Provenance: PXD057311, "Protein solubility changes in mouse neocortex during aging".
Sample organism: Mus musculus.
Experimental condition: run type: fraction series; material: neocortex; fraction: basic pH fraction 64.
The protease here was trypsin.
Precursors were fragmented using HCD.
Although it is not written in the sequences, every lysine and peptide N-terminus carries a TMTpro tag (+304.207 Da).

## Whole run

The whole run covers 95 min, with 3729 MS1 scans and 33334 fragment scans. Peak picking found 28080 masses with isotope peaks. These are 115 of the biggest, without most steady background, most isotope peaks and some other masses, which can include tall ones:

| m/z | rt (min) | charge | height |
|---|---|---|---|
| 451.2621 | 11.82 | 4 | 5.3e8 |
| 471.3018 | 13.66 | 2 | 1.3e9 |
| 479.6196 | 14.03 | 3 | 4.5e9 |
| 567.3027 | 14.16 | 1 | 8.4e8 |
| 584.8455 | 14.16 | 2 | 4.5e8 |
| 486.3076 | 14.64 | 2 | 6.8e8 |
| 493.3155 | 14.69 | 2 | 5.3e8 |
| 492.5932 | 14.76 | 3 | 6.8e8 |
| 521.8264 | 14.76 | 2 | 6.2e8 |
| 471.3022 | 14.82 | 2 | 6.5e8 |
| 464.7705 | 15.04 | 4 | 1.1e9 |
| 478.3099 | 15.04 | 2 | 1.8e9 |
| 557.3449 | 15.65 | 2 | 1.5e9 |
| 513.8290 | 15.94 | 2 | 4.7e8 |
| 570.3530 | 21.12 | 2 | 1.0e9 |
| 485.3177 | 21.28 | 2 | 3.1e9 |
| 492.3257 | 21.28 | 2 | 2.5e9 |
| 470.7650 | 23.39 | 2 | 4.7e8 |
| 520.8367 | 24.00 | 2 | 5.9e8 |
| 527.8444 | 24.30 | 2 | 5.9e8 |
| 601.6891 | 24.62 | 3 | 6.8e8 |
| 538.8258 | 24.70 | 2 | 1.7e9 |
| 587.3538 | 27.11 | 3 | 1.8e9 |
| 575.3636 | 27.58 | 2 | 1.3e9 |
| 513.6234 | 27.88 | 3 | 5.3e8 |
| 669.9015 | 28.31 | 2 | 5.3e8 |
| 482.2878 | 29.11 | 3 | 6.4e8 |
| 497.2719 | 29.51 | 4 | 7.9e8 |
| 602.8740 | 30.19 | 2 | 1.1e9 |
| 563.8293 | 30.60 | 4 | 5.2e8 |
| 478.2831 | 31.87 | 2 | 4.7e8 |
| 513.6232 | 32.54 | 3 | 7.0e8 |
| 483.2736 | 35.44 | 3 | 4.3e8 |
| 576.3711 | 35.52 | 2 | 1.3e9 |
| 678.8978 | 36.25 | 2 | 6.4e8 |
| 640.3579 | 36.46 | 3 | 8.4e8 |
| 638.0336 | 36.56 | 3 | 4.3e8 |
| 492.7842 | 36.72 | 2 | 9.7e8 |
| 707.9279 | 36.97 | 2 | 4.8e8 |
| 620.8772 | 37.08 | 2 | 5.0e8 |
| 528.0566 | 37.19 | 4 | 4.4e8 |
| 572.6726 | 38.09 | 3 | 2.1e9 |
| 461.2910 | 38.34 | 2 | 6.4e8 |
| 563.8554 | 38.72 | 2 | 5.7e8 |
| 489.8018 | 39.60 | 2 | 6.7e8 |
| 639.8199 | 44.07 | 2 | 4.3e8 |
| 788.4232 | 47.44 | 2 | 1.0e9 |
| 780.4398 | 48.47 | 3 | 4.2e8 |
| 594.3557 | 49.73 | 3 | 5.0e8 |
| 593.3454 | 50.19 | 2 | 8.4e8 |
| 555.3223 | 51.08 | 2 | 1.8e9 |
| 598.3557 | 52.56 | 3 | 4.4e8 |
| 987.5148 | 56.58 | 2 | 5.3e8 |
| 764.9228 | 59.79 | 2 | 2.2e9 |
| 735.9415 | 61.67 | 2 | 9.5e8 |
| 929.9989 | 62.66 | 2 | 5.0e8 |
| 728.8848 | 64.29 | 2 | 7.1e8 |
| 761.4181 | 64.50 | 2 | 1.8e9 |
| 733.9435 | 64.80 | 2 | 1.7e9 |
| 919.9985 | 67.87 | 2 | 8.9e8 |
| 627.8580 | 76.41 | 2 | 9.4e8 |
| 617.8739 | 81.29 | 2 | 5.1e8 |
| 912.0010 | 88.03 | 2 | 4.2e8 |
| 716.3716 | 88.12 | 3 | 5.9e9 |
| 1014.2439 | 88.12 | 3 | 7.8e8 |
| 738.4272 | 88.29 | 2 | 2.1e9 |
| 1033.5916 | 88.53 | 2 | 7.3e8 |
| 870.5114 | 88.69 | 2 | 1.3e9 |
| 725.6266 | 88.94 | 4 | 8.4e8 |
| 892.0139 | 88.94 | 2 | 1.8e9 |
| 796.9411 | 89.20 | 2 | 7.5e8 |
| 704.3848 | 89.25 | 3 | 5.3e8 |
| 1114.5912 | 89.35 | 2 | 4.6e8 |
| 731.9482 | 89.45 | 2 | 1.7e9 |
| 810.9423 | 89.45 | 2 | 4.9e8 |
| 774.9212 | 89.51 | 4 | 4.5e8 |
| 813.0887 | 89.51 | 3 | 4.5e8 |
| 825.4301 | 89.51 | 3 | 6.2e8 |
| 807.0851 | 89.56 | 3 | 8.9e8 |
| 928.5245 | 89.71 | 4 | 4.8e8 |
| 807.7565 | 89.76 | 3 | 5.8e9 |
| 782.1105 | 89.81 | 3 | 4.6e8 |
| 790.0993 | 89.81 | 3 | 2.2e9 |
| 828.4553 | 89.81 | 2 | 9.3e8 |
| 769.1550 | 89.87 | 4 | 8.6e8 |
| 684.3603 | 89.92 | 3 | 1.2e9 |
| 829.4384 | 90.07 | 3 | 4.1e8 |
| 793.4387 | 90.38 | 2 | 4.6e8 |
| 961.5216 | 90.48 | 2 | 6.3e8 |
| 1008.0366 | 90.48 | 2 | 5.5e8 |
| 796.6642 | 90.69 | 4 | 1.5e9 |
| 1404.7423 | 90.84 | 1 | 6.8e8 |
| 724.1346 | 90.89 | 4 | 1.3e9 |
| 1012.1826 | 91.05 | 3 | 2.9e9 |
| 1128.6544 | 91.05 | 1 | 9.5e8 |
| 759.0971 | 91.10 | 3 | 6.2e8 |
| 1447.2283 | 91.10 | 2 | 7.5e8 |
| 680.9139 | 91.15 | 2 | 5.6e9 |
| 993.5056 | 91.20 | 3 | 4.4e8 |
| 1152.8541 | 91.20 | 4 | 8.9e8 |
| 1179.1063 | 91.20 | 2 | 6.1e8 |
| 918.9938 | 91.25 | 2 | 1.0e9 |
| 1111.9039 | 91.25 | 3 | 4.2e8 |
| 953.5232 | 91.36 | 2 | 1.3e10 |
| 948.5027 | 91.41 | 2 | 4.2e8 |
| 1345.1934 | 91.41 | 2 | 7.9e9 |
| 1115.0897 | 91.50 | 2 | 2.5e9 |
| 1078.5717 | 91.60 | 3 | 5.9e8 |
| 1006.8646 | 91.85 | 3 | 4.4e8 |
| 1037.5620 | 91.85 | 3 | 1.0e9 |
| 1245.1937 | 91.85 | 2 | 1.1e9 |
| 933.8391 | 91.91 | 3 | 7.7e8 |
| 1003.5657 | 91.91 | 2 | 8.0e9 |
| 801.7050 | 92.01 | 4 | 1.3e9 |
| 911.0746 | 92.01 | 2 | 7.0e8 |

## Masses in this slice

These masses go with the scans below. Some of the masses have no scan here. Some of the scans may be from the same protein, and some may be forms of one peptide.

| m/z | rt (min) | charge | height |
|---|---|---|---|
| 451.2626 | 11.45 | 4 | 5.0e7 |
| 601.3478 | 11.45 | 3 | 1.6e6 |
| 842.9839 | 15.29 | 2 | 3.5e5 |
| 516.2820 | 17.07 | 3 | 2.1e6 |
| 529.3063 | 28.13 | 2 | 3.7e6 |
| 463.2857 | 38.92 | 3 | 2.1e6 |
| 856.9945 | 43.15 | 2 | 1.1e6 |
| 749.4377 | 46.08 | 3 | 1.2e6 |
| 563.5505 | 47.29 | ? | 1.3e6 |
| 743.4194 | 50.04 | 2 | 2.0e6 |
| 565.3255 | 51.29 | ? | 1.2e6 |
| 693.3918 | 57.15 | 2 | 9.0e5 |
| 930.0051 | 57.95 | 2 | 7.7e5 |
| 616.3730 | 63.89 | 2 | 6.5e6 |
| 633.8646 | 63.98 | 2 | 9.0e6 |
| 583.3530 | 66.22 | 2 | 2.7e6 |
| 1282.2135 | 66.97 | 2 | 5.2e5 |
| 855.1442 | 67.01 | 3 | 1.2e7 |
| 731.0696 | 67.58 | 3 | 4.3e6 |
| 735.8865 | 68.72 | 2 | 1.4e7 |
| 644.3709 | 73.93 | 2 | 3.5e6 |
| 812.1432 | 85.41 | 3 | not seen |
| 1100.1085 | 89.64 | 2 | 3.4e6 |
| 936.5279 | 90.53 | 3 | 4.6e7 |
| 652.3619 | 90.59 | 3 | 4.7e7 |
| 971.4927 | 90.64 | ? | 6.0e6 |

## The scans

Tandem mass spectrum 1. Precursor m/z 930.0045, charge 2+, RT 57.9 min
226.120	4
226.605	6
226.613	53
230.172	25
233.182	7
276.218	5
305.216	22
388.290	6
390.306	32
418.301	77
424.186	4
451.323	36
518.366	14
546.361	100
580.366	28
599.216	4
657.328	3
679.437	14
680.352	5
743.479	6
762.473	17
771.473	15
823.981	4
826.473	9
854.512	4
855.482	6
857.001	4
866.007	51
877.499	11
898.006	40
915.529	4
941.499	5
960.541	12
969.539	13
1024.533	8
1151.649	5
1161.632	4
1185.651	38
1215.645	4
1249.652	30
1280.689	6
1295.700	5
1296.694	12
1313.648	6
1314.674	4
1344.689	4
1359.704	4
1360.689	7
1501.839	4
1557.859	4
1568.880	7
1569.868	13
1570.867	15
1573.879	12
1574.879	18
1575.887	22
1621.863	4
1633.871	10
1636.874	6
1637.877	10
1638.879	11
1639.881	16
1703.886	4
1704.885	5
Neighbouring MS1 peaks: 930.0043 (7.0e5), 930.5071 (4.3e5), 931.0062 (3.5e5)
Proposed peptide: IQPQM[+15.9949]DM[+15.9949]VEK - 99%
From: Ketosamine-3-kinase (Fn3krp, Q8K274)
Labelled peaks: 451.323 = y1, 580.366 = y2, 679.437 = y3, 826.473 = y4, 941.499 = y5, 1313.648 = y8, 657.328 = y8 2+, 418.301 = b1, 546.361 = b2, 771.473 = b4, 762.473 = y4-CH4SO, 877.499 = y5-CH4SO, 1024.533 = y6-CH4SO, 1249.652 = y8-CH4SO, 854.512 = b5-CH4SO, 969.539 = b6-CH4SO, 1215.645 = b8-CH4SO, 1344.689 = b9-CH4SO, 390.306 = a1, 518.366 = a2, 743.479 = a4, 898.006 = precursor-CH4SO 2+, 305.216 = tag ion

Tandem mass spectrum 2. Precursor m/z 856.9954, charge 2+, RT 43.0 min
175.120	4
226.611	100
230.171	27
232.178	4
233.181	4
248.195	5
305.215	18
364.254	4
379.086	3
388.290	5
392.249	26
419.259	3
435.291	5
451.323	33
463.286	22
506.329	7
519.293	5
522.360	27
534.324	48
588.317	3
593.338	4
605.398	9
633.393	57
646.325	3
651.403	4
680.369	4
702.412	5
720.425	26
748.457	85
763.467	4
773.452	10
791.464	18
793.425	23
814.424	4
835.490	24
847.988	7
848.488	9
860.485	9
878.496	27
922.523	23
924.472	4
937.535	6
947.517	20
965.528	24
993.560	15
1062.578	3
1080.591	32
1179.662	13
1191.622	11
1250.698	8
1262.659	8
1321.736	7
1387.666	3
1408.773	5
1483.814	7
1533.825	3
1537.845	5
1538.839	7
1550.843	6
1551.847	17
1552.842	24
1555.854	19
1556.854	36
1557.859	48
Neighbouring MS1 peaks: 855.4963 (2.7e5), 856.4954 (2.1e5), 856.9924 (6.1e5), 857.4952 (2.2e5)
Proposed peptide: SAAVSASSPEAK - 99%
From: DNA mismatch repair protein Msh6 (Msh6, P54276)
Labelled peaks: 451.323 = y1, 522.360 = y2, 651.403 = y3, 748.457 = y4, 835.490 = y5, 922.523 = y6, 993.560 = y7, 1080.591 = y8, 1179.662 = y9, 1250.698 = y10, 1321.736 = y11, 392.249 = b1, 463.286 = b2, 534.324 = b3, 633.393 = b4, 720.425 = b5, 791.464 = b6, 878.496 = b7, 965.528 = b8, 1062.578 = b9, 1191.622 = b10, 1262.659 = b11, 702.412 = b5-H2O, 773.452 = b6-H2O, 860.485 = b7-H2O, 947.517 = b8-H2O, 364.254 = a1, 435.291 = a2, 506.329 = a3, 605.398 = a4, 763.467 = a6, 937.535 = a8, 847.988 = precursor-H2O 2+, 305.215 = tag ion, 848.488 = precursor-H2O 2+ 13C

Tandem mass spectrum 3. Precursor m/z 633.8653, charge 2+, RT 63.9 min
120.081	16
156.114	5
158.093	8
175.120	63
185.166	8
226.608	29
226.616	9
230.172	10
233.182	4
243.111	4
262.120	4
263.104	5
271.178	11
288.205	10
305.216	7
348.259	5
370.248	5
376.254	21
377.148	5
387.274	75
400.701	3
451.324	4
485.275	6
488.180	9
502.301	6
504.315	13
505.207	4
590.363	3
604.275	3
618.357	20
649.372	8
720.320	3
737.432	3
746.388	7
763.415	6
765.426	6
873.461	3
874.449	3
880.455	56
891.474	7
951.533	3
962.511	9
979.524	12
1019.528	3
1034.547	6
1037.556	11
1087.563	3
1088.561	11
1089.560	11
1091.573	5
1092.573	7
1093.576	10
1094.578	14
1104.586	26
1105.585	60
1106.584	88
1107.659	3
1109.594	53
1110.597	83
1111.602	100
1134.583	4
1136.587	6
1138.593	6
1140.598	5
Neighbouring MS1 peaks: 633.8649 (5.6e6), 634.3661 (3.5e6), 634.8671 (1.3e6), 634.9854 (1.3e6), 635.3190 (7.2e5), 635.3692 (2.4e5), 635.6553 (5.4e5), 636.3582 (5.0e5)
Proposed peptide: AQNFDVIR - 99%
From: Dystrobrevin beta (Dtnb, O70585)
Labelled peaks: 175.120 = y1, 288.205 = y2, 387.274 = y3, 502.301 = y4, 649.372 = y5, 763.415 = y6, 891.474 = y7, 376.254 = b1, 504.315 = b2, 618.357 = b3, 765.426 = b4, 880.455 = b5, 979.524 = b6, 158.093 = y1-NH3, 271.178 = y2-NH3, 370.248 = y3-NH3, 485.275 = y4-NH3, 746.388 = y6-NH3, 873.461 = y7-H2O, 874.449 = y7-NH3, 348.259 = a1, 590.363 = a3, 737.432 = a4, 951.533 = a6, 377.148 = internal NFD, 505.207 = internal QNFD, 120.081 = imm(F), 305.216 = tag ion

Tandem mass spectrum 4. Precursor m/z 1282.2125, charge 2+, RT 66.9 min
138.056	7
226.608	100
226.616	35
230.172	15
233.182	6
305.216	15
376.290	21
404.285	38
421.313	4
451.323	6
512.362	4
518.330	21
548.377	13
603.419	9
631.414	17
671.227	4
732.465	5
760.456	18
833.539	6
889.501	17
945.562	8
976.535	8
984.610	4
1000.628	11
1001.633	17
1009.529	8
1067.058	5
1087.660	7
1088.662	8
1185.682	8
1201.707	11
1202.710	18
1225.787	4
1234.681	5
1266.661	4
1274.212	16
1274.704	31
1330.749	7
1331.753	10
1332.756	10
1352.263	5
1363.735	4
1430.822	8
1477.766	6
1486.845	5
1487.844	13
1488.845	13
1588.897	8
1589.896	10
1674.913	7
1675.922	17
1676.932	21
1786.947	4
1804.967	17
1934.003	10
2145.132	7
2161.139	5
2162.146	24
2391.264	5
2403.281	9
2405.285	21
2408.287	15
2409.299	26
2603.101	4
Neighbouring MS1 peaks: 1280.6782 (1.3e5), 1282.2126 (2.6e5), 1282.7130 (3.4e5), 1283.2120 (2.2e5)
Proposed peptide: VNLEESTGVENSPAGARPK - 99%
From: Sec1 family domain-containing protein 1 (Scfd1, Q8BRF7)
Labelled peaks: 451.323 = y1, 548.377 = y2, 1000.628 = y7, 1087.660 = y8, 1201.707 = y9, 1330.749 = y10, 1486.845 = y12, 1674.913 = y14, 404.285 = b1, 518.330 = b2, 631.414 = b3, 760.456 = b4, 889.501 = b5, 976.535 = b6, 1786.947 = y15-NH3, 376.290 = a1, 603.419 = a3, 732.465 = a4, 305.216 = tag ion, 1088.662 = y8 13C, 1331.753 = y10 13C, 1332.756 = y10 13C2

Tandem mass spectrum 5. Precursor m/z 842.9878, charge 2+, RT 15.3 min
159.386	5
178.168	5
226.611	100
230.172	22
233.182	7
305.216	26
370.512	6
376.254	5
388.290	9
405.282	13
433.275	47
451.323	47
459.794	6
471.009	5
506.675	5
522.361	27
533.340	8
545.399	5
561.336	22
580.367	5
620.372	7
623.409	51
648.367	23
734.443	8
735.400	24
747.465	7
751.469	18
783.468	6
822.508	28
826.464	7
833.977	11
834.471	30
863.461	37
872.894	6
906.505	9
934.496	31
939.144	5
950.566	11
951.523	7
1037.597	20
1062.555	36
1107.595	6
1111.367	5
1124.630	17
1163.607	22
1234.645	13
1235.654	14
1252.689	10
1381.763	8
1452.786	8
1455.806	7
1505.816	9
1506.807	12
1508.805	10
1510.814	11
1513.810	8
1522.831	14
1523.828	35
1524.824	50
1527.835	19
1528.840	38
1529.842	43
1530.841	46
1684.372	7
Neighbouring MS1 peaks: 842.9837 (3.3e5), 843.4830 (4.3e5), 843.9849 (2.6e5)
Proposed peptide: QQSSQAQTAK - 90%
From: DNA-binding protein SMUBP-2 (Ighmbp2, P40694)
Labelled peaks: 451.323 = y1, 522.361 = y2, 623.409 = y3, 751.469 = y4, 822.508 = y5, 950.566 = y6, 1037.597 = y7, 1124.630 = y8, 1252.689 = y9, 433.275 = b1, 561.336 = b2, 648.367 = b3, 735.400 = b4, 863.461 = b5, 934.496 = b6, 1062.555 = b7, 1163.607 = b8, 1234.645 = b9, 734.443 = y4-NH3, 1107.595 = y8-NH3, 1235.654 = y9-NH3, 405.282 = a1, 533.340 = a2, 620.372 = a3, 906.505 = a6, 833.977 = precursor-H2O 2+, 834.471 = precursor-NH3 2+, 305.216 = tag ion

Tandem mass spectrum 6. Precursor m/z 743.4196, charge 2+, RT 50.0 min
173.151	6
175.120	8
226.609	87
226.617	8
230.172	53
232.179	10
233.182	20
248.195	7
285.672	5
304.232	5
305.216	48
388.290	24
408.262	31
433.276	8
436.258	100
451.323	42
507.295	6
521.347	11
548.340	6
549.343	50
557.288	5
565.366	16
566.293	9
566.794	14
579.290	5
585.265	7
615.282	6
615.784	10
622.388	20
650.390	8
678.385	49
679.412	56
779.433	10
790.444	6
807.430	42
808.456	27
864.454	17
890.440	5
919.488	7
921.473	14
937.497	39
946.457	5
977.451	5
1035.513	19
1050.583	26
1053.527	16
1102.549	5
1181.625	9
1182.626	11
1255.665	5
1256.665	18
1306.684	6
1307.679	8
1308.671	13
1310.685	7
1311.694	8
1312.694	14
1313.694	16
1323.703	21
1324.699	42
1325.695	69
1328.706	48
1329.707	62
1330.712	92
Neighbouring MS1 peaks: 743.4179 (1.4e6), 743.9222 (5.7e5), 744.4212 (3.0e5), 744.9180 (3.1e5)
Proposed peptide: MIEEGGNK - 99%
From: Dystrobrevin beta (Dtnb, O70585)
Labelled peaks: 451.323 = y1, 565.366 = y2, 622.388 = y3, 679.412 = y4, 808.456 = y5, 937.497 = y6, 1050.583 = y7, 436.258 = b1, 549.343 = b2, 678.385 = b3, 807.430 = b4, 864.454 = b5, 921.473 = b6, 1035.513 = b7, 548.340 = y2-NH3, 790.444 = y5-H2O, 919.488 = y6-H2O, 408.262 = a1, 521.347 = a2, 650.390 = a3, 779.433 = a4, 305.216 = tag ion

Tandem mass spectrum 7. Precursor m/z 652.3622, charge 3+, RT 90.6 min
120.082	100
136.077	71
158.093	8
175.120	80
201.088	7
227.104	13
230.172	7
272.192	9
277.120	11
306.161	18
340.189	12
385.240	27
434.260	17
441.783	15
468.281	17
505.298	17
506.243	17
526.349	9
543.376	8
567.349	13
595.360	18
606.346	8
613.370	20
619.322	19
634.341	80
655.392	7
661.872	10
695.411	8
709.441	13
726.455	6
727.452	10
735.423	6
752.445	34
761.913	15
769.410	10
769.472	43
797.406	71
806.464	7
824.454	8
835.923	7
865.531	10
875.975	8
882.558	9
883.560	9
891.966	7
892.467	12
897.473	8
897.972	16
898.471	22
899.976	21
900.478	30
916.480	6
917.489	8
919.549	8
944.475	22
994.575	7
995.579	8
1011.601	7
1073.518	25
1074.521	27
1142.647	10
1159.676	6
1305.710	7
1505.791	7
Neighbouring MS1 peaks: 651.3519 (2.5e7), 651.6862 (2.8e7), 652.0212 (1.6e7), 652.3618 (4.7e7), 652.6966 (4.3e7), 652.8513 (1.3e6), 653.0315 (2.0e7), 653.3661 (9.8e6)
Proposed peptide: EAEYFELPELVRR - 99%
From: BTB/POZ domain-containing protein KCTD12 (Kctd12, Q6WVG3)
Labelled peaks: 175.120 = y1, 543.376 = y4, 272.192 = y4 2+, 769.472 = y6, 385.240 = y6 2+, 882.558 = y7, 441.783 = y7 2+, 1011.601 = y8, 434.260 = b1, 505.298 = b2, 634.341 = b3, 797.406 = b4, 944.475 = b5, 1073.518 = b6, 158.093 = y1-NH3, 526.349 = y4-NH3, 655.392 = y5-NH3, 752.445 = y6-NH3, 865.531 = y7-NH3, 994.575 = y8-NH3, 606.346 = a3, 769.410 = a4, 916.480 = a5, 201.088 = internal AE, 227.104 = internal PE, 277.120 = internal FE, 340.189 = internal ELP, 595.360 = internal PELVR, 120.082 = imm(F), 136.077 = imm(Y), 883.560 = y7 13C, 995.579 = y8-NH3 13C, 1074.521 = b6 13C

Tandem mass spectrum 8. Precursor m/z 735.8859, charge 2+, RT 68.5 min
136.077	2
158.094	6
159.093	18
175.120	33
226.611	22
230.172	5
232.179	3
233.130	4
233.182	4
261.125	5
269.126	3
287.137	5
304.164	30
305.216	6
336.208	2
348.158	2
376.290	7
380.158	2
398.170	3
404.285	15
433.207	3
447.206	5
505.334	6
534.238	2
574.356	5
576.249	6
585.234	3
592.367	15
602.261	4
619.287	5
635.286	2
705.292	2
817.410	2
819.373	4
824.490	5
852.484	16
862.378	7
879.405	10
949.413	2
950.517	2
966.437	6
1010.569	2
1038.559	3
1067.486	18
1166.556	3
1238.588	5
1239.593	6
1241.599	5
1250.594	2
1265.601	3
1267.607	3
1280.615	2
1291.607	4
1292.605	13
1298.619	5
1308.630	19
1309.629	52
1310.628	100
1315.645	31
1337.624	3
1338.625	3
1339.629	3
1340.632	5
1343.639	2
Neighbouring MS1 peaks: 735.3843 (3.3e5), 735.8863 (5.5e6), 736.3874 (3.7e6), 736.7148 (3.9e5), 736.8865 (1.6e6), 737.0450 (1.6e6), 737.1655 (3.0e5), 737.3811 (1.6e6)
Proposed peptide: VTSPYWEER - 99%
From: Ubiquitin carboxyl-terminal hydrolase CYLD (Cyld, Q80TQ2)
Labelled peaks: 175.120 = y1, 304.164 = y2, 433.207 = y3, 619.287 = y4, 879.405 = y6, 966.437 = y7, 1067.486 = y8, 404.285 = b1, 505.334 = b2, 592.367 = b3, 852.484 = b5, 1038.559 = b6, 158.094 = y1-NH3, 287.137 = y2-NH3, 602.261 = y4-NH3, 862.378 = y6-NH3, 949.413 = y7-NH3, 574.356 = b3-H2O, 376.290 = a1, 824.490 = a5, 1010.569 = a6, 348.158 = internal SPY, 447.206 = internal PYW, 534.238 = internal SPYW, 576.249 = internal PYWE, 705.292 = internal PYWEE, 136.077 = imm(Y), 159.093 = imm(W), 305.216 = tag ion

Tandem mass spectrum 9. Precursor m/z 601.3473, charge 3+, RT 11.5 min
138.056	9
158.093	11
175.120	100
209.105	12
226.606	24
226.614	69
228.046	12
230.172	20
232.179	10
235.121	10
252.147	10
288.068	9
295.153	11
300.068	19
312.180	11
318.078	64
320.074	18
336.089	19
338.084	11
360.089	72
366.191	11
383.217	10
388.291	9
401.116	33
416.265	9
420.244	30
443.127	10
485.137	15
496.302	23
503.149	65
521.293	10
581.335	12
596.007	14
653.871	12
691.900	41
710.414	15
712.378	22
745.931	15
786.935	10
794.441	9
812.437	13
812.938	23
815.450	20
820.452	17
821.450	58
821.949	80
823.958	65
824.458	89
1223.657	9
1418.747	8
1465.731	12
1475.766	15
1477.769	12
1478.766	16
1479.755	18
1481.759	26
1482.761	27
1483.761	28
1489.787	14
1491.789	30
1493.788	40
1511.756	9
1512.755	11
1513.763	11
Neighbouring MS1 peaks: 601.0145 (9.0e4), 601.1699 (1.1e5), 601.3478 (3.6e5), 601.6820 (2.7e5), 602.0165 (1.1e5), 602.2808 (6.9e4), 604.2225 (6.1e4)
Proposed peptide: DTHKSEIAHR - 99%
From: Albumin (ALB, P02769, Bos taurus), a common contaminant
Labelled peaks: 175.120 = y1, 312.180 = y2, 383.217 = y3, 496.302 = y4, 712.378 = y6, 691.900 = y9 2+, 420.244 = b1, 521.293 = b2, 653.871 = b6 2+, 710.414 = b7 2+, 745.931 = b8 2+, 158.093 = y1-NH3, 295.153 = y2-NH3, 366.191 = y3-NH3

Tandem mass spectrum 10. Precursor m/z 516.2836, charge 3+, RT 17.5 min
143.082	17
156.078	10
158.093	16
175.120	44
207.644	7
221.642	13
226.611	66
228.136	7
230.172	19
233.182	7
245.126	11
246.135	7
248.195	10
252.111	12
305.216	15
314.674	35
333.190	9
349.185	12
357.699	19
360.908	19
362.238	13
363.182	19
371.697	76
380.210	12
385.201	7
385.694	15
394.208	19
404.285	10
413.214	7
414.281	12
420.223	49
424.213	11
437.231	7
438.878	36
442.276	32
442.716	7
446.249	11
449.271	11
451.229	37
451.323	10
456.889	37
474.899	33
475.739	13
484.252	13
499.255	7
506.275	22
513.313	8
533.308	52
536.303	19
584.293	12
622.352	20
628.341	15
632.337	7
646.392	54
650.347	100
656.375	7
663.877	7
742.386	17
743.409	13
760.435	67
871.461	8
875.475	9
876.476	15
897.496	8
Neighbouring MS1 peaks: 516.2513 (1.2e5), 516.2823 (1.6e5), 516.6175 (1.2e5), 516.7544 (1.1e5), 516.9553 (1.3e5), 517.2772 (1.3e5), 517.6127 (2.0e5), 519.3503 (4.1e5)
Proposed peptide: GSSNHNLLSASR - 99%
From: Conserved oligomeric Golgi complex subunit 7 (Cog7, Q3UM29)
Labelled peaks: 175.120 = y1, 333.190 = y3, 420.223 = y4, 533.308 = y5, 646.392 = y6, 760.435 = y7, 897.496 = y8, 506.275 = y9 2+, 362.238 = b1, 449.271 = b2, 536.303 = b3, 650.347 = b4, 394.208 = b5 2+, 451.229 = b6 2+, 158.093 = y1-NH3, 245.126 = y2-NH3, 743.409 = y7-NH3, 632.337 = b4-H2O, 385.201 = b5-H2O 2+, 385.694 = b5-NH3 2+, 442.716 = b6-NH3 2+, 499.255 = b7-NH3 2+, 622.352 = a4, 228.136 = internal NL, 252.111 = internal NH, 305.216 = tag ion

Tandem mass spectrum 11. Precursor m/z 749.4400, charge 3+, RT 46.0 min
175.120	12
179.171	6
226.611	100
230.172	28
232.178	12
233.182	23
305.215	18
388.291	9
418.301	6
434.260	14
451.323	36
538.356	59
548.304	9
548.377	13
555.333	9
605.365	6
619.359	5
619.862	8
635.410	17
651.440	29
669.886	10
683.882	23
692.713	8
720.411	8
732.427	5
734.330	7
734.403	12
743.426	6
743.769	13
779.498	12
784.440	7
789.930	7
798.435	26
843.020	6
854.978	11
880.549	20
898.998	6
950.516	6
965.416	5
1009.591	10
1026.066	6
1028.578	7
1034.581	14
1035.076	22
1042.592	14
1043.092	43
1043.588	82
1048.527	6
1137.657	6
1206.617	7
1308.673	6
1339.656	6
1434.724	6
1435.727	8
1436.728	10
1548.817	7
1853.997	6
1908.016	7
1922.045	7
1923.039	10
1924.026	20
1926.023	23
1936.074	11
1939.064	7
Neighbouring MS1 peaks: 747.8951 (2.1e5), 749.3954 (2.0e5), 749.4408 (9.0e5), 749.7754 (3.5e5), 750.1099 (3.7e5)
Proposed peptide: ENKEQETQISK - 99%
From: Gap junction gamma-3 protein (Gjc3, Q921C1)
Labelled peaks: 451.323 = y1, 538.356 = y2, 651.440 = y3, 779.498 = y4, 880.549 = y5, 1009.591 = y6, 1137.657 = y7, 434.260 = b1, 548.304 = b2, 555.333 = b4 2+, 619.359 = b5 2+, 683.882 = b6 2+, 734.403 = b7 2+, 798.435 = b8 2+, 854.978 = b9 2+, 789.930 = b8-NH3 2+, 743.769 = precursor-NH3 3+, 305.215 = tag ion

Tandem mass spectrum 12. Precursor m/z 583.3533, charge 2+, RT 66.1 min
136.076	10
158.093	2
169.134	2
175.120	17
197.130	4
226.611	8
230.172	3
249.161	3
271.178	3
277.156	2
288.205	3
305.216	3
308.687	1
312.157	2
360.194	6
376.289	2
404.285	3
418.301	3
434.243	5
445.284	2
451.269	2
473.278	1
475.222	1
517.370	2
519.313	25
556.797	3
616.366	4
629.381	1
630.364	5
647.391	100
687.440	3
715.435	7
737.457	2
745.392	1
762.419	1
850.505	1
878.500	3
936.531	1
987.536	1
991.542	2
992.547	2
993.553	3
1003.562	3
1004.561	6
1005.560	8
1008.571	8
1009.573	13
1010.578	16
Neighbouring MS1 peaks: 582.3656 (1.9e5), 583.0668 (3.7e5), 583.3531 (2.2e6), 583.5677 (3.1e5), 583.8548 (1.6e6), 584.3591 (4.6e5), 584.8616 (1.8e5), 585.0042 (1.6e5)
Proposed peptide: VDPVYIR - 99%
From: Acetyl-CoA carboxylase 1 (Acaca, Q5SWU9)
Labelled peaks: 175.120 = y1, 288.205 = y2, 451.269 = y3, 647.391 = y5, 762.419 = y6, 404.285 = b1, 519.313 = b2, 616.366 = b3, 715.435 = b4, 878.500 = b5, 158.093 = y1-NH3, 271.178 = y2-NH3, 434.243 = y3-NH3, 630.364 = y5-NH3, 745.392 = y6-NH3, 376.289 = a1, 687.440 = a4, 850.505 = a5, 169.134 = internal PV-CO, 197.130 = internal PV, 249.161 = internal YI-CO, 277.156 = internal YI, 312.157 = internal DPV, 360.194 = internal PVY, 473.278 = internal PVYI, 475.222 = internal DPVY, 136.076 = imm(Y), 305.216 = tag ion

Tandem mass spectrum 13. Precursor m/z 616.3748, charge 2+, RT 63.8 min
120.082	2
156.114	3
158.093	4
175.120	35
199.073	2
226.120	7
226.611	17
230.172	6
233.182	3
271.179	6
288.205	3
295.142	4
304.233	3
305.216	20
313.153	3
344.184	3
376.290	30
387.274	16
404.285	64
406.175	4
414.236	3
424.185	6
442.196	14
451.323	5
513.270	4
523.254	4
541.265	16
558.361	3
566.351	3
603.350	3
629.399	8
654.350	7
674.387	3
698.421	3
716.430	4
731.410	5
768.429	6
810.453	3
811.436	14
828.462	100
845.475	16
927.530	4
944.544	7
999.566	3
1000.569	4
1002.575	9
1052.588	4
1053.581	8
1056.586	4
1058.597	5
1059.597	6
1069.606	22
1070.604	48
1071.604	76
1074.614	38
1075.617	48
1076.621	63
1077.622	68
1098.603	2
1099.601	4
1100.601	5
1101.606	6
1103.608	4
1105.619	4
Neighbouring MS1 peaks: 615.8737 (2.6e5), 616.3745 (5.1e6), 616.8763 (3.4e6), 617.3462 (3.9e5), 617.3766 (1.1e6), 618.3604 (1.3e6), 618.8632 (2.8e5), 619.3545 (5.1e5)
Proposed peptide: VPGASEVIR - 99%
From: Neurexin-3 (Nrxn3, Q6P9K9)
Labelled peaks: 175.120 = y1, 288.205 = y2, 387.274 = y3, 603.350 = y5, 674.387 = y6, 731.410 = y7, 828.462 = y8, 404.285 = b1, 558.361 = b3, 629.399 = b4, 716.430 = b5, 845.475 = b6, 944.544 = b7, 158.093 = y1-NH3, 271.179 = y2-NH3, 810.453 = y8-H2O, 811.436 = y8-NH3, 698.421 = b5-H2O, 376.290 = a1, 226.120 = internal PGA, 313.153 = internal PGAS, 442.196 = internal PGASE, 541.265 = internal PGASEV, 305.216 = tag ion

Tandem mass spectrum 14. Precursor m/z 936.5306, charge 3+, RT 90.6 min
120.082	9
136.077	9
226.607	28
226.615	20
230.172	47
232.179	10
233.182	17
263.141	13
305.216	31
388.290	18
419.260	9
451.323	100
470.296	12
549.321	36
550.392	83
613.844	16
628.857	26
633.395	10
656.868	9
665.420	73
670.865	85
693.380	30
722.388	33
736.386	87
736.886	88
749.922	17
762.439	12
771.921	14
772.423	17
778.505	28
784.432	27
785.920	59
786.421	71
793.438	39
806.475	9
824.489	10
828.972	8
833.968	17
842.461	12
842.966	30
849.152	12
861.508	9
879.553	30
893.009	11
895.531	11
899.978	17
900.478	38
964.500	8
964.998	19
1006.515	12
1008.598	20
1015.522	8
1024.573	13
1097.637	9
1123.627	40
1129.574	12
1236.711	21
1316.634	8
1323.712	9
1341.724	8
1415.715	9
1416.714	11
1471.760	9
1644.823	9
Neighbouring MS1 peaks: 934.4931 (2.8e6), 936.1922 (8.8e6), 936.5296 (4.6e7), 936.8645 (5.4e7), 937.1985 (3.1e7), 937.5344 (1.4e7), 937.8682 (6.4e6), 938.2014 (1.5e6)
Proposed peptide: SKDTTDELSVVEAKEPF - 99%
From: Gap junction gamma-3 protein (Gjc3, Q921C1)
Labelled peaks: 263.141 = y2, 824.489 = y4, 895.531 = y5, 1024.573 = y6, 470.296 = b3 2+, 628.857 = b6 2+, 693.380 = b7 2+, 749.922 = b8 2+, 793.438 = b9 2+, 842.966 = b10 2+, 806.475 = y4-H2O, 784.432 = b9-H2O 2+, 833.968 = b10-H2O 2+, 120.082 = imm(F), 305.216 = tag ion

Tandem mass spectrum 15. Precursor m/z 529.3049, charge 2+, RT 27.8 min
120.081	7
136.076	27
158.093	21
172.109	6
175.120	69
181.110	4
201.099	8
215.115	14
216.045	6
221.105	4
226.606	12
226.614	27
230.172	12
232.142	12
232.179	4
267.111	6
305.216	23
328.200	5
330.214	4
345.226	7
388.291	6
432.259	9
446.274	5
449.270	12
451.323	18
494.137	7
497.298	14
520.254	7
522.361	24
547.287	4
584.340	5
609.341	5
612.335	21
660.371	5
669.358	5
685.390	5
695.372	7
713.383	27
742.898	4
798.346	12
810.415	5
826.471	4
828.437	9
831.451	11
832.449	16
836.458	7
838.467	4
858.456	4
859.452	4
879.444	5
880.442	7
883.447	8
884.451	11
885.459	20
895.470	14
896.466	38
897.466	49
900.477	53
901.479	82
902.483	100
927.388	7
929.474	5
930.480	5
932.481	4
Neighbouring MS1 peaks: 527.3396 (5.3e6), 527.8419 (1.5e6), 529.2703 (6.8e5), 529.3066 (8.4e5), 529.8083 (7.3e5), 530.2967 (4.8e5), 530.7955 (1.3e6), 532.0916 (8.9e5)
Proposed peptide: GSYTIGR - 75%; GSYTLGR - 20%
The I/L forms fit the peaks equally well.
From: BTB/POZ domain-containing protein KCTD12 (Kctd12, Q6WVG3)
Labelled peaks (top candidate): 175.120 = y1, 232.142 = y2, 345.226 = y3, 446.274 = y4, 609.341 = y5, 449.270 = b2, 612.335 = b3, 713.383 = b4, 826.471 = b5, 158.093 = y1-NH3, 215.115 = y2-NH3, 328.200 = y3-NH3, 695.372 = b4-H2O, 584.340 = a3, 685.390 = a4, 136.076 = imm(Y), 305.216 = tag ion

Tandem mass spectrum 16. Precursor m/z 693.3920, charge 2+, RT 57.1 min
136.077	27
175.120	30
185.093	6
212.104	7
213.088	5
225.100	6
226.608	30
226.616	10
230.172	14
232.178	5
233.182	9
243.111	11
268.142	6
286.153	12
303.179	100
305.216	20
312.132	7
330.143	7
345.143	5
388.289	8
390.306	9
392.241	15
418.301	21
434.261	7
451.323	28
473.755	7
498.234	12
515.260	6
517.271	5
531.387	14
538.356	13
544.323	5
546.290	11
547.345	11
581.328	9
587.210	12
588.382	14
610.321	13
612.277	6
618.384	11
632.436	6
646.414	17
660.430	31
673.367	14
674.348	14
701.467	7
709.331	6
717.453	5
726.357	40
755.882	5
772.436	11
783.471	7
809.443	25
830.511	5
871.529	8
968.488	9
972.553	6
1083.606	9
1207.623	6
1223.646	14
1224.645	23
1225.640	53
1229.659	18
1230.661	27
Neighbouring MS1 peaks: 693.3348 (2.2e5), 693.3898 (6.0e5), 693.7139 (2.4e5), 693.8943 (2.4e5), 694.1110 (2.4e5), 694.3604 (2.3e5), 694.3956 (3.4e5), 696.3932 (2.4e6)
Proposed peptide: LLEPNPDQR - 99%
From: Serine/threonine-protein kinase 32A (Stk32a, Q8BGW6)
Labelled peaks: 175.120 = y1, 303.179 = y2, 515.260 = y4, 726.357 = y6, 968.488 = y8, 418.301 = b1, 531.387 = b2, 660.430 = b3, 871.529 = b5, 1083.606 = b7, 286.153 = y2-NH3, 498.234 = y4-NH3, 612.277 = y5-NH3, 709.331 = y6-NH3, 390.306 = a1, 632.436 = a3, 305.216 = tag ion

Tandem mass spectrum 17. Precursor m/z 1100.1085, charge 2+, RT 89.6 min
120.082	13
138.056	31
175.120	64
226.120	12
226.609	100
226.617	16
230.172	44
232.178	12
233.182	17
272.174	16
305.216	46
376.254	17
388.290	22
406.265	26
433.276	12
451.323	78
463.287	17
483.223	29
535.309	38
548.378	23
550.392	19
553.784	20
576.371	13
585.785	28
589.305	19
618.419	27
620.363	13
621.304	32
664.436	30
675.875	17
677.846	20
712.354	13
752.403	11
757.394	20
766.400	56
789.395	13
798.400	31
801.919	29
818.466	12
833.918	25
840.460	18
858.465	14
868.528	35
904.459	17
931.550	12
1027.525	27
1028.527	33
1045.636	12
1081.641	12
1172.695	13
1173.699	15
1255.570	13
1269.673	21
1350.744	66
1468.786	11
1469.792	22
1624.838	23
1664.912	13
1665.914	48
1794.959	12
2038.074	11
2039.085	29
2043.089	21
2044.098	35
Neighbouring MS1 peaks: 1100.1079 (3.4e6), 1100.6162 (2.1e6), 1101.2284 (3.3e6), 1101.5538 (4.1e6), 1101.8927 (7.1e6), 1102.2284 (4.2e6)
Proposed peptide: TEPVSILQPQTTVNPDR - 90%
From: RNA-binding protein Nova-1 (Nova1, Q9JKN6)
Labelled peaks: 175.120 = y1, 1027.525 = y9, 1468.786 = y13, 1664.912 = y15, 406.265 = b1, 535.309 = b2, 818.466 = b5, 931.550 = b6, 1172.695 = b8, 305.216 = tag ion, 1028.527 = y9 13C, 1173.699 = b8 13C

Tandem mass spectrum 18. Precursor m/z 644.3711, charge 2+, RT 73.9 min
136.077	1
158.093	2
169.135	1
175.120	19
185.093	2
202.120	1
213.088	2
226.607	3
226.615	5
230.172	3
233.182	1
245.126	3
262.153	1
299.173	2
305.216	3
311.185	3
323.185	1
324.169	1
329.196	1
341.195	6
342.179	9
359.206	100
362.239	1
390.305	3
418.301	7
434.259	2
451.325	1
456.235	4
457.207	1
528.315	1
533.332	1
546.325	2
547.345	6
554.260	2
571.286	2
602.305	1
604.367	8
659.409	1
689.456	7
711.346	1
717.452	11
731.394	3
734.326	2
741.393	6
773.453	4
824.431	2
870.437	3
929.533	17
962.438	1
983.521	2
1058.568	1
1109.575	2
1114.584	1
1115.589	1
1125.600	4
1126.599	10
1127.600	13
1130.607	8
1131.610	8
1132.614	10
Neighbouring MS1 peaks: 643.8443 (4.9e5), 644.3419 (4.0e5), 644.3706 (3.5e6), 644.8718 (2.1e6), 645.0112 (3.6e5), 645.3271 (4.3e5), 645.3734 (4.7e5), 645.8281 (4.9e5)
Proposed peptide: LEGLPDPSR - 99%
From: Nicolin-1 (Nicn1, Q9CQM0)
Labelled peaks: 175.120 = y1, 262.153 = y2, 359.206 = y3, 571.286 = y5, 741.393 = y7, 870.437 = y8, 418.301 = b1, 547.345 = b2, 604.367 = b3, 717.452 = b4, 929.533 = b6, 158.093 = y1-NH3, 245.126 = y2-NH3, 341.195 = y3-H2O, 342.179 = y3-NH3, 457.207 = y4-NH3, 554.260 = y5-NH3, 390.305 = a1, 689.456 = a4, 185.093 = internal PS, 213.088 = internal PD, 305.216 = tag ion

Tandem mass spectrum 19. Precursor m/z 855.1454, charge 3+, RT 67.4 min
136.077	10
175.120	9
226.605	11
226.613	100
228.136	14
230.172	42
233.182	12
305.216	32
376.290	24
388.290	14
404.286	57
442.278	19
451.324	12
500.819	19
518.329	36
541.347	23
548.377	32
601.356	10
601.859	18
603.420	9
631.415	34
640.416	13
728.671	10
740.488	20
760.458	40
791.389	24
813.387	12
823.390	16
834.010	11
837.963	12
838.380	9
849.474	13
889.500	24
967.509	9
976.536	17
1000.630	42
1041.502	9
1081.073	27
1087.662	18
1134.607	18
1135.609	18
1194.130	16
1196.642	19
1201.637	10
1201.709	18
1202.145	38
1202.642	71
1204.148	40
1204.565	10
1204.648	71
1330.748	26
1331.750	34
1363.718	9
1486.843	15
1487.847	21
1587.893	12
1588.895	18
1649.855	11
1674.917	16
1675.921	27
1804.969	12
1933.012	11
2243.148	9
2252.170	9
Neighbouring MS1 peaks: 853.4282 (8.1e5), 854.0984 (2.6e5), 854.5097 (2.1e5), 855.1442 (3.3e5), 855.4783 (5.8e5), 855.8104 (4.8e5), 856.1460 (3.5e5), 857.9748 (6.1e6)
Same neutral mass as scan 4, at another charge and at about the same time. Shared peaks include that scan's y1, y2, y7, y8, y9, y10, y12 and y14.
Proposed peptide: VNLEESTGVENSPAGARPK - 99%
From: Sec1 family domain-containing protein 1 (Scfd1, Q8BRF7)
Labelled peaks: 451.324 = y1, 548.377 = y2, 1000.630 = y7, 500.819 = y7 2+, 1087.662 = y8, 1201.709 = y9, 601.356 = y9 2+, 1330.748 = y10, 1486.843 = y12, 1587.893 = y13, 1674.917 = y14, 837.963 = y14 2+, 1933.012 = y16, 404.286 = b1, 518.329 = b2, 631.415 = b3, 760.458 = b4, 889.500 = b5, 976.536 = b6, 1134.607 = b8, 376.290 = a1, 603.420 = a3, 849.474 = precursor-NH3 3+, 305.216 = tag ion, 1135.609 = b8 13C, 1331.750 = y10 13C, 1487.847 = y12 13C, 1588.895 = y13 13C, 1675.921 = y14 13C

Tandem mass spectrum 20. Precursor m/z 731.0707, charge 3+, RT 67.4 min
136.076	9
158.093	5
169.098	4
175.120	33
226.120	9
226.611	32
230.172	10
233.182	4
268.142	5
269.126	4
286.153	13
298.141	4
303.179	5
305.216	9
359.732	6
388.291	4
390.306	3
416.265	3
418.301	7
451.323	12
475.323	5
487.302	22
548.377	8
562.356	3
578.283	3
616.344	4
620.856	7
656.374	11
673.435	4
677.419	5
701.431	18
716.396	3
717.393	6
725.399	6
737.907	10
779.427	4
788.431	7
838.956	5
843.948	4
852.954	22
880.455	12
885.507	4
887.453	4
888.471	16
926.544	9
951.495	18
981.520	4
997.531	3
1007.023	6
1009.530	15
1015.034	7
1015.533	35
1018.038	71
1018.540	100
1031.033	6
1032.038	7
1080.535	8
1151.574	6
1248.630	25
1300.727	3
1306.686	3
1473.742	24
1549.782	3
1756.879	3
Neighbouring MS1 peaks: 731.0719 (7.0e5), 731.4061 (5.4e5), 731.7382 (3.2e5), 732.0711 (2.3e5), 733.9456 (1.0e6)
Proposed peptide: LGSRPQPAEAYTEAIQR - 99%
From: E3 ubiquitin-protein ligase HECTD3 (Hectd3, Q3U487)
Labelled peaks: 175.120 = y1, 303.179 = y2, 416.265 = y3, 487.302 = y4, 616.344 = y5, 717.393 = y6, 880.455 = y7, 951.495 = y8, 1080.535 = y9, 1151.574 = y10, 1248.630 = y11, 1473.742 = y13, 887.453 = y16 2+, 418.301 = b1, 475.323 = b2, 562.356 = b3, 359.732 = b4 2+, 620.856 = b9 2+, 656.374 = b10 2+, 737.907 = b11 2+, 788.431 = b12 2+, 852.954 = b13 2+, 888.471 = b14 2+, 158.093 = y1-NH3, 286.153 = y2-NH3, 1756.879 = y16-NH3, 701.431 = b4-NH3, 926.544 = b6-NH3, 779.427 = b12-H2O 2+, 843.948 = b13-H2O 2+, 390.306 = a1, 725.399 = precursor-NH3 3+, 169.098 = internal PA, 226.120 = internal PQ, 298.141 = internal PAE, 136.076 = imm(Y), 305.216 = tag ion

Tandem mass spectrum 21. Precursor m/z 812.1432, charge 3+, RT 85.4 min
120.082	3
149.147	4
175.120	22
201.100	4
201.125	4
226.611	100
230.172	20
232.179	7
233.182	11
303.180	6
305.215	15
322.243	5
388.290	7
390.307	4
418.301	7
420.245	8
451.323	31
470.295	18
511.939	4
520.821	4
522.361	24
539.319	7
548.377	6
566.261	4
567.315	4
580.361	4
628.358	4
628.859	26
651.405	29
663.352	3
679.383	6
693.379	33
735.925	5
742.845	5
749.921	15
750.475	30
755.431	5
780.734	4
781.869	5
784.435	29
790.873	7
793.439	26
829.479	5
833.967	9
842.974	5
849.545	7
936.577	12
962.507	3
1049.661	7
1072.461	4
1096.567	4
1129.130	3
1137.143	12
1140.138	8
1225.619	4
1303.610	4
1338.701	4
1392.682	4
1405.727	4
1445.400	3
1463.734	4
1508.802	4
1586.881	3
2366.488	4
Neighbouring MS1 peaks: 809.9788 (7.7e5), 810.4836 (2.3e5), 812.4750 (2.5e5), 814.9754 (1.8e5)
Relative to scan 14, the neutral mass is about 373.16 Da lighter. The peaks in common include that scan's b3 2+, b6 2+, b7 2+, b8 2+, b9 2+ and b10 2+. Shifted by that mass: scan 14's y4 to 451.323 (y1 here), y5 to 522.361 (y2 here), y6 to 651.405 (y3 here).
Proposed peptide: SKDTTDELSVVEAK - 99%
From: Gap junction gamma-3 protein (Gjc3, Q921C1)
Labelled peaks: 451.323 = y1, 522.361 = y2, 651.405 = y3, 750.475 = y4, 849.545 = y5, 936.577 = y6, 1049.661 = y7, 470.295 = b3 2+, 520.821 = b4 2+, 628.859 = b6 2+, 693.379 = b7 2+, 749.921 = b8 2+, 793.439 = b9 2+, 842.974 = b10 2+, 784.435 = b9-H2O 2+, 833.967 = b10-H2O 2+, 201.125 = internal LS, 305.215 = tag ion

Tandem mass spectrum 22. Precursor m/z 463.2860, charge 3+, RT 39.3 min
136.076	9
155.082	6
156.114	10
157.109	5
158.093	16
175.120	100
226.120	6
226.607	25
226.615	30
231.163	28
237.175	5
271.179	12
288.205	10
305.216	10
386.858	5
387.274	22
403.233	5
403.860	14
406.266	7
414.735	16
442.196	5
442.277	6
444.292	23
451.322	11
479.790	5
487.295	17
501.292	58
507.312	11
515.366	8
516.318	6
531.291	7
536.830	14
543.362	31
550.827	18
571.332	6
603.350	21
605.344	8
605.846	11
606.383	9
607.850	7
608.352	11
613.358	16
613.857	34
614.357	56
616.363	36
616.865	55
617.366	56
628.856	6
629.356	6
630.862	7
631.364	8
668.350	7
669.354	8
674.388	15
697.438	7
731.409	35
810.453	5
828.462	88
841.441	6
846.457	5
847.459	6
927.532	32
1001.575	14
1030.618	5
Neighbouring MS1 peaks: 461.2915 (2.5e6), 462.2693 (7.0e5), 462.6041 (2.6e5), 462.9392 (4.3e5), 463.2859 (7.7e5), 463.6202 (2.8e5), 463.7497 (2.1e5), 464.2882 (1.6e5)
Compared with scan 13, the neutral mass is about 156.10 Da heavier. Shared peaks include scan 13's y1, y2, y3, y5, y6, y7 and y8. Moved by the same mass: that scan's b6 to 1001.575 (b7 here).
Proposed peptide: RVPGASEVIR - 99%
From: Neurexin-3 (Nrxn3, Q6P9K9)
Labelled peaks: 175.120 = y1, 288.205 = y2, 387.274 = y3, 516.318 = y4, 603.350 = y5, 674.388 = y6, 731.409 = y7, 828.462 = y8, 414.735 = y8 2+, 927.532 = y9, 231.163 = b1 2+, 1001.575 = b7, 501.292 = b7 2+, 550.827 = b8 2+, 157.109 = y1-H2O, 158.093 = y1-NH3, 271.179 = y2-NH3, 810.453 = y8-H2O, 543.362 = b2-NH3, 697.438 = b4-NH3, 155.082 = internal PG, 226.120 = internal PGA, 442.196 = internal PGASE, 305.216 = tag ion

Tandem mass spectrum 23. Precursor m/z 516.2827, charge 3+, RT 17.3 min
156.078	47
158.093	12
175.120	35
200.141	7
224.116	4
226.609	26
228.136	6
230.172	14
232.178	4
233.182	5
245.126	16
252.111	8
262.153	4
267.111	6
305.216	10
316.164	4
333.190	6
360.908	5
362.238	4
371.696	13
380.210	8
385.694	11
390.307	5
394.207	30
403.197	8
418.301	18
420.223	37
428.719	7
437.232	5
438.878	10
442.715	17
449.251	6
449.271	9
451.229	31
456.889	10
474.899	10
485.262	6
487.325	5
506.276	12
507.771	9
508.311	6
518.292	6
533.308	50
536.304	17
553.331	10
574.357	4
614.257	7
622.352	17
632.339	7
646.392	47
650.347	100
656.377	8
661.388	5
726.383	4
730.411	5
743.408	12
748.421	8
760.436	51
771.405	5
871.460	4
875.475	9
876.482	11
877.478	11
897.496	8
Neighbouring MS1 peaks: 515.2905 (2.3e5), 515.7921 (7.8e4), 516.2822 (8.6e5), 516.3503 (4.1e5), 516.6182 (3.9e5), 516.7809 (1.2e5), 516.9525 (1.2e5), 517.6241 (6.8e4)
The same precursor as scan 10 and at about the same time. The peaks in common include scan 10's y1, y3, y4, y5, y6, y7, y8 and y9 2+.
Proposed peptide: GSSNHNLLSASR - 99%
From: Conserved oligomeric Golgi complex subunit 7 (Cog7, Q3UM29)
Labelled peaks: 175.120 = y1, 262.153 = y2, 333.190 = y3, 420.223 = y4, 533.308 = y5, 646.392 = y6, 760.436 = y7, 897.496 = y8, 449.251 = y8 2+, 506.276 = y9 2+, 362.238 = b1, 449.271 = b2, 536.304 = b3, 650.347 = b4, 394.207 = b5 2+, 451.229 = b6 2+, 507.771 = b7 2+, 158.093 = y1-NH3, 245.126 = y2-NH3, 316.164 = y3-NH3, 403.197 = y4-NH3, 743.408 = y7-NH3, 518.292 = b3-H2O, 632.339 = b4-H2O, 385.694 = b5-NH3 2+, 442.715 = b6-NH3 2+, 508.311 = a3, 622.352 = a4, 200.141 = internal NL-CO, 224.116 = internal NH-CO, 228.136 = internal NL, 252.111 = internal NH, 305.216 = tag ion

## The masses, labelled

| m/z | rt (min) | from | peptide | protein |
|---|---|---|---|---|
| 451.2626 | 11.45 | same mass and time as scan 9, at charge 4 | DTHKSEIAHR | ALB of Bos taurus, a contaminant |
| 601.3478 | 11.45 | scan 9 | DTHKSEIAHR | ALB of Bos taurus, a contaminant |
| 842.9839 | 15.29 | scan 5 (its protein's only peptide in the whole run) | QQSSQAQTAK | Ighmbp2 (rests on one peptide) |
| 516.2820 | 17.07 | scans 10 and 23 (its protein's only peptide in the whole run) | GSSNHNLLSASR | Cog7 (rests on one peptide) |
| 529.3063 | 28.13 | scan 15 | GSYTIGR (I or L uncertain) | Kctd12 |
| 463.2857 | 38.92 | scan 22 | RVPGASEVIR | Nrxn3 |
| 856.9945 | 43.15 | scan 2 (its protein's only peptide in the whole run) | SAAVSASSPEAK | Msh6 (rests on one peptide) |
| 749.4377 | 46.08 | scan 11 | ENKEQETQISK | Gjc3 |
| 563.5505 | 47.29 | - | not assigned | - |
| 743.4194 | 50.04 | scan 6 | MIEEGGNK | Dtnb |
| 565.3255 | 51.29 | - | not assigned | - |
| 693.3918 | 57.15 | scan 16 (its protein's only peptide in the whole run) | LLEPNPDQR | Stk32a (rests on one peptide) |
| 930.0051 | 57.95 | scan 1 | IQPQM[+15.9949]DM[+15.9949]VEK | Fn3krp |
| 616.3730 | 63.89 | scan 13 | VPGASEVIR | Nrxn3 |
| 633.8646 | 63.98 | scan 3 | AQNFDVIR | Dtnb |
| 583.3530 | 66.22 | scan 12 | VDPVYIR | Acaca |
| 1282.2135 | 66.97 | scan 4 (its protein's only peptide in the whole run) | VNLEESTGVENSPAGARPK | Scfd1 (rests on one peptide) |
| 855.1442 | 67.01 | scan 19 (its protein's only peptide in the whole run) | VNLEESTGVENSPAGARPK | Scfd1 (rests on one peptide) |
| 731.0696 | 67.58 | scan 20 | LGSRPQPAEAYTEAIQR | Hectd3 |
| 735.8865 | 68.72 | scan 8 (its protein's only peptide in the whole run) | VTSPYWEER | Cyld (rests on one peptide) |
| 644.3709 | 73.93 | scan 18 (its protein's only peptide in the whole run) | LEGLPDPSR | Nicn1 (rests on one peptide) |
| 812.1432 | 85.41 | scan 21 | SKDTTDELSVVEAK | Gjc3 |
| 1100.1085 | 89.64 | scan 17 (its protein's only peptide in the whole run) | TEPVSILQPQTTVNPDR | Nova1 (rests on one peptide) |
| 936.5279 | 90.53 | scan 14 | SKDTTDELSVVEAKEPF | Gjc3 |
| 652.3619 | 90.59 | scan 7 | EAEYFELPELVRR | Kctd12 |
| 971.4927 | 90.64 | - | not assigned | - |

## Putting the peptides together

- Scans 3 and 6: 2 peptides of Dystrobrevin beta (Dtnb, O70585). These scans cover residues 1-8 and 24-31 of its 659 residues.
- Scans 7 and 15: 2 peptides of BTB/POZ domain-containing protein KCTD12 (Kctd12, Q6WVG3). These scans cover residues 116-128 and 218-224 of its 327 residues.
- Scans 11, 14 and 21: 3 peptides of Gap junction gamma-3 protein (Gjc3, Q921C1). These scans cover residues 120-130 and 253-269 of its 269 residues.
- Scans 13 and 22: 2 peptides of Neurexin-3 (Nrxn3, Q6P9K9). These scans cover residues 1481-1490 of its 1571 residues.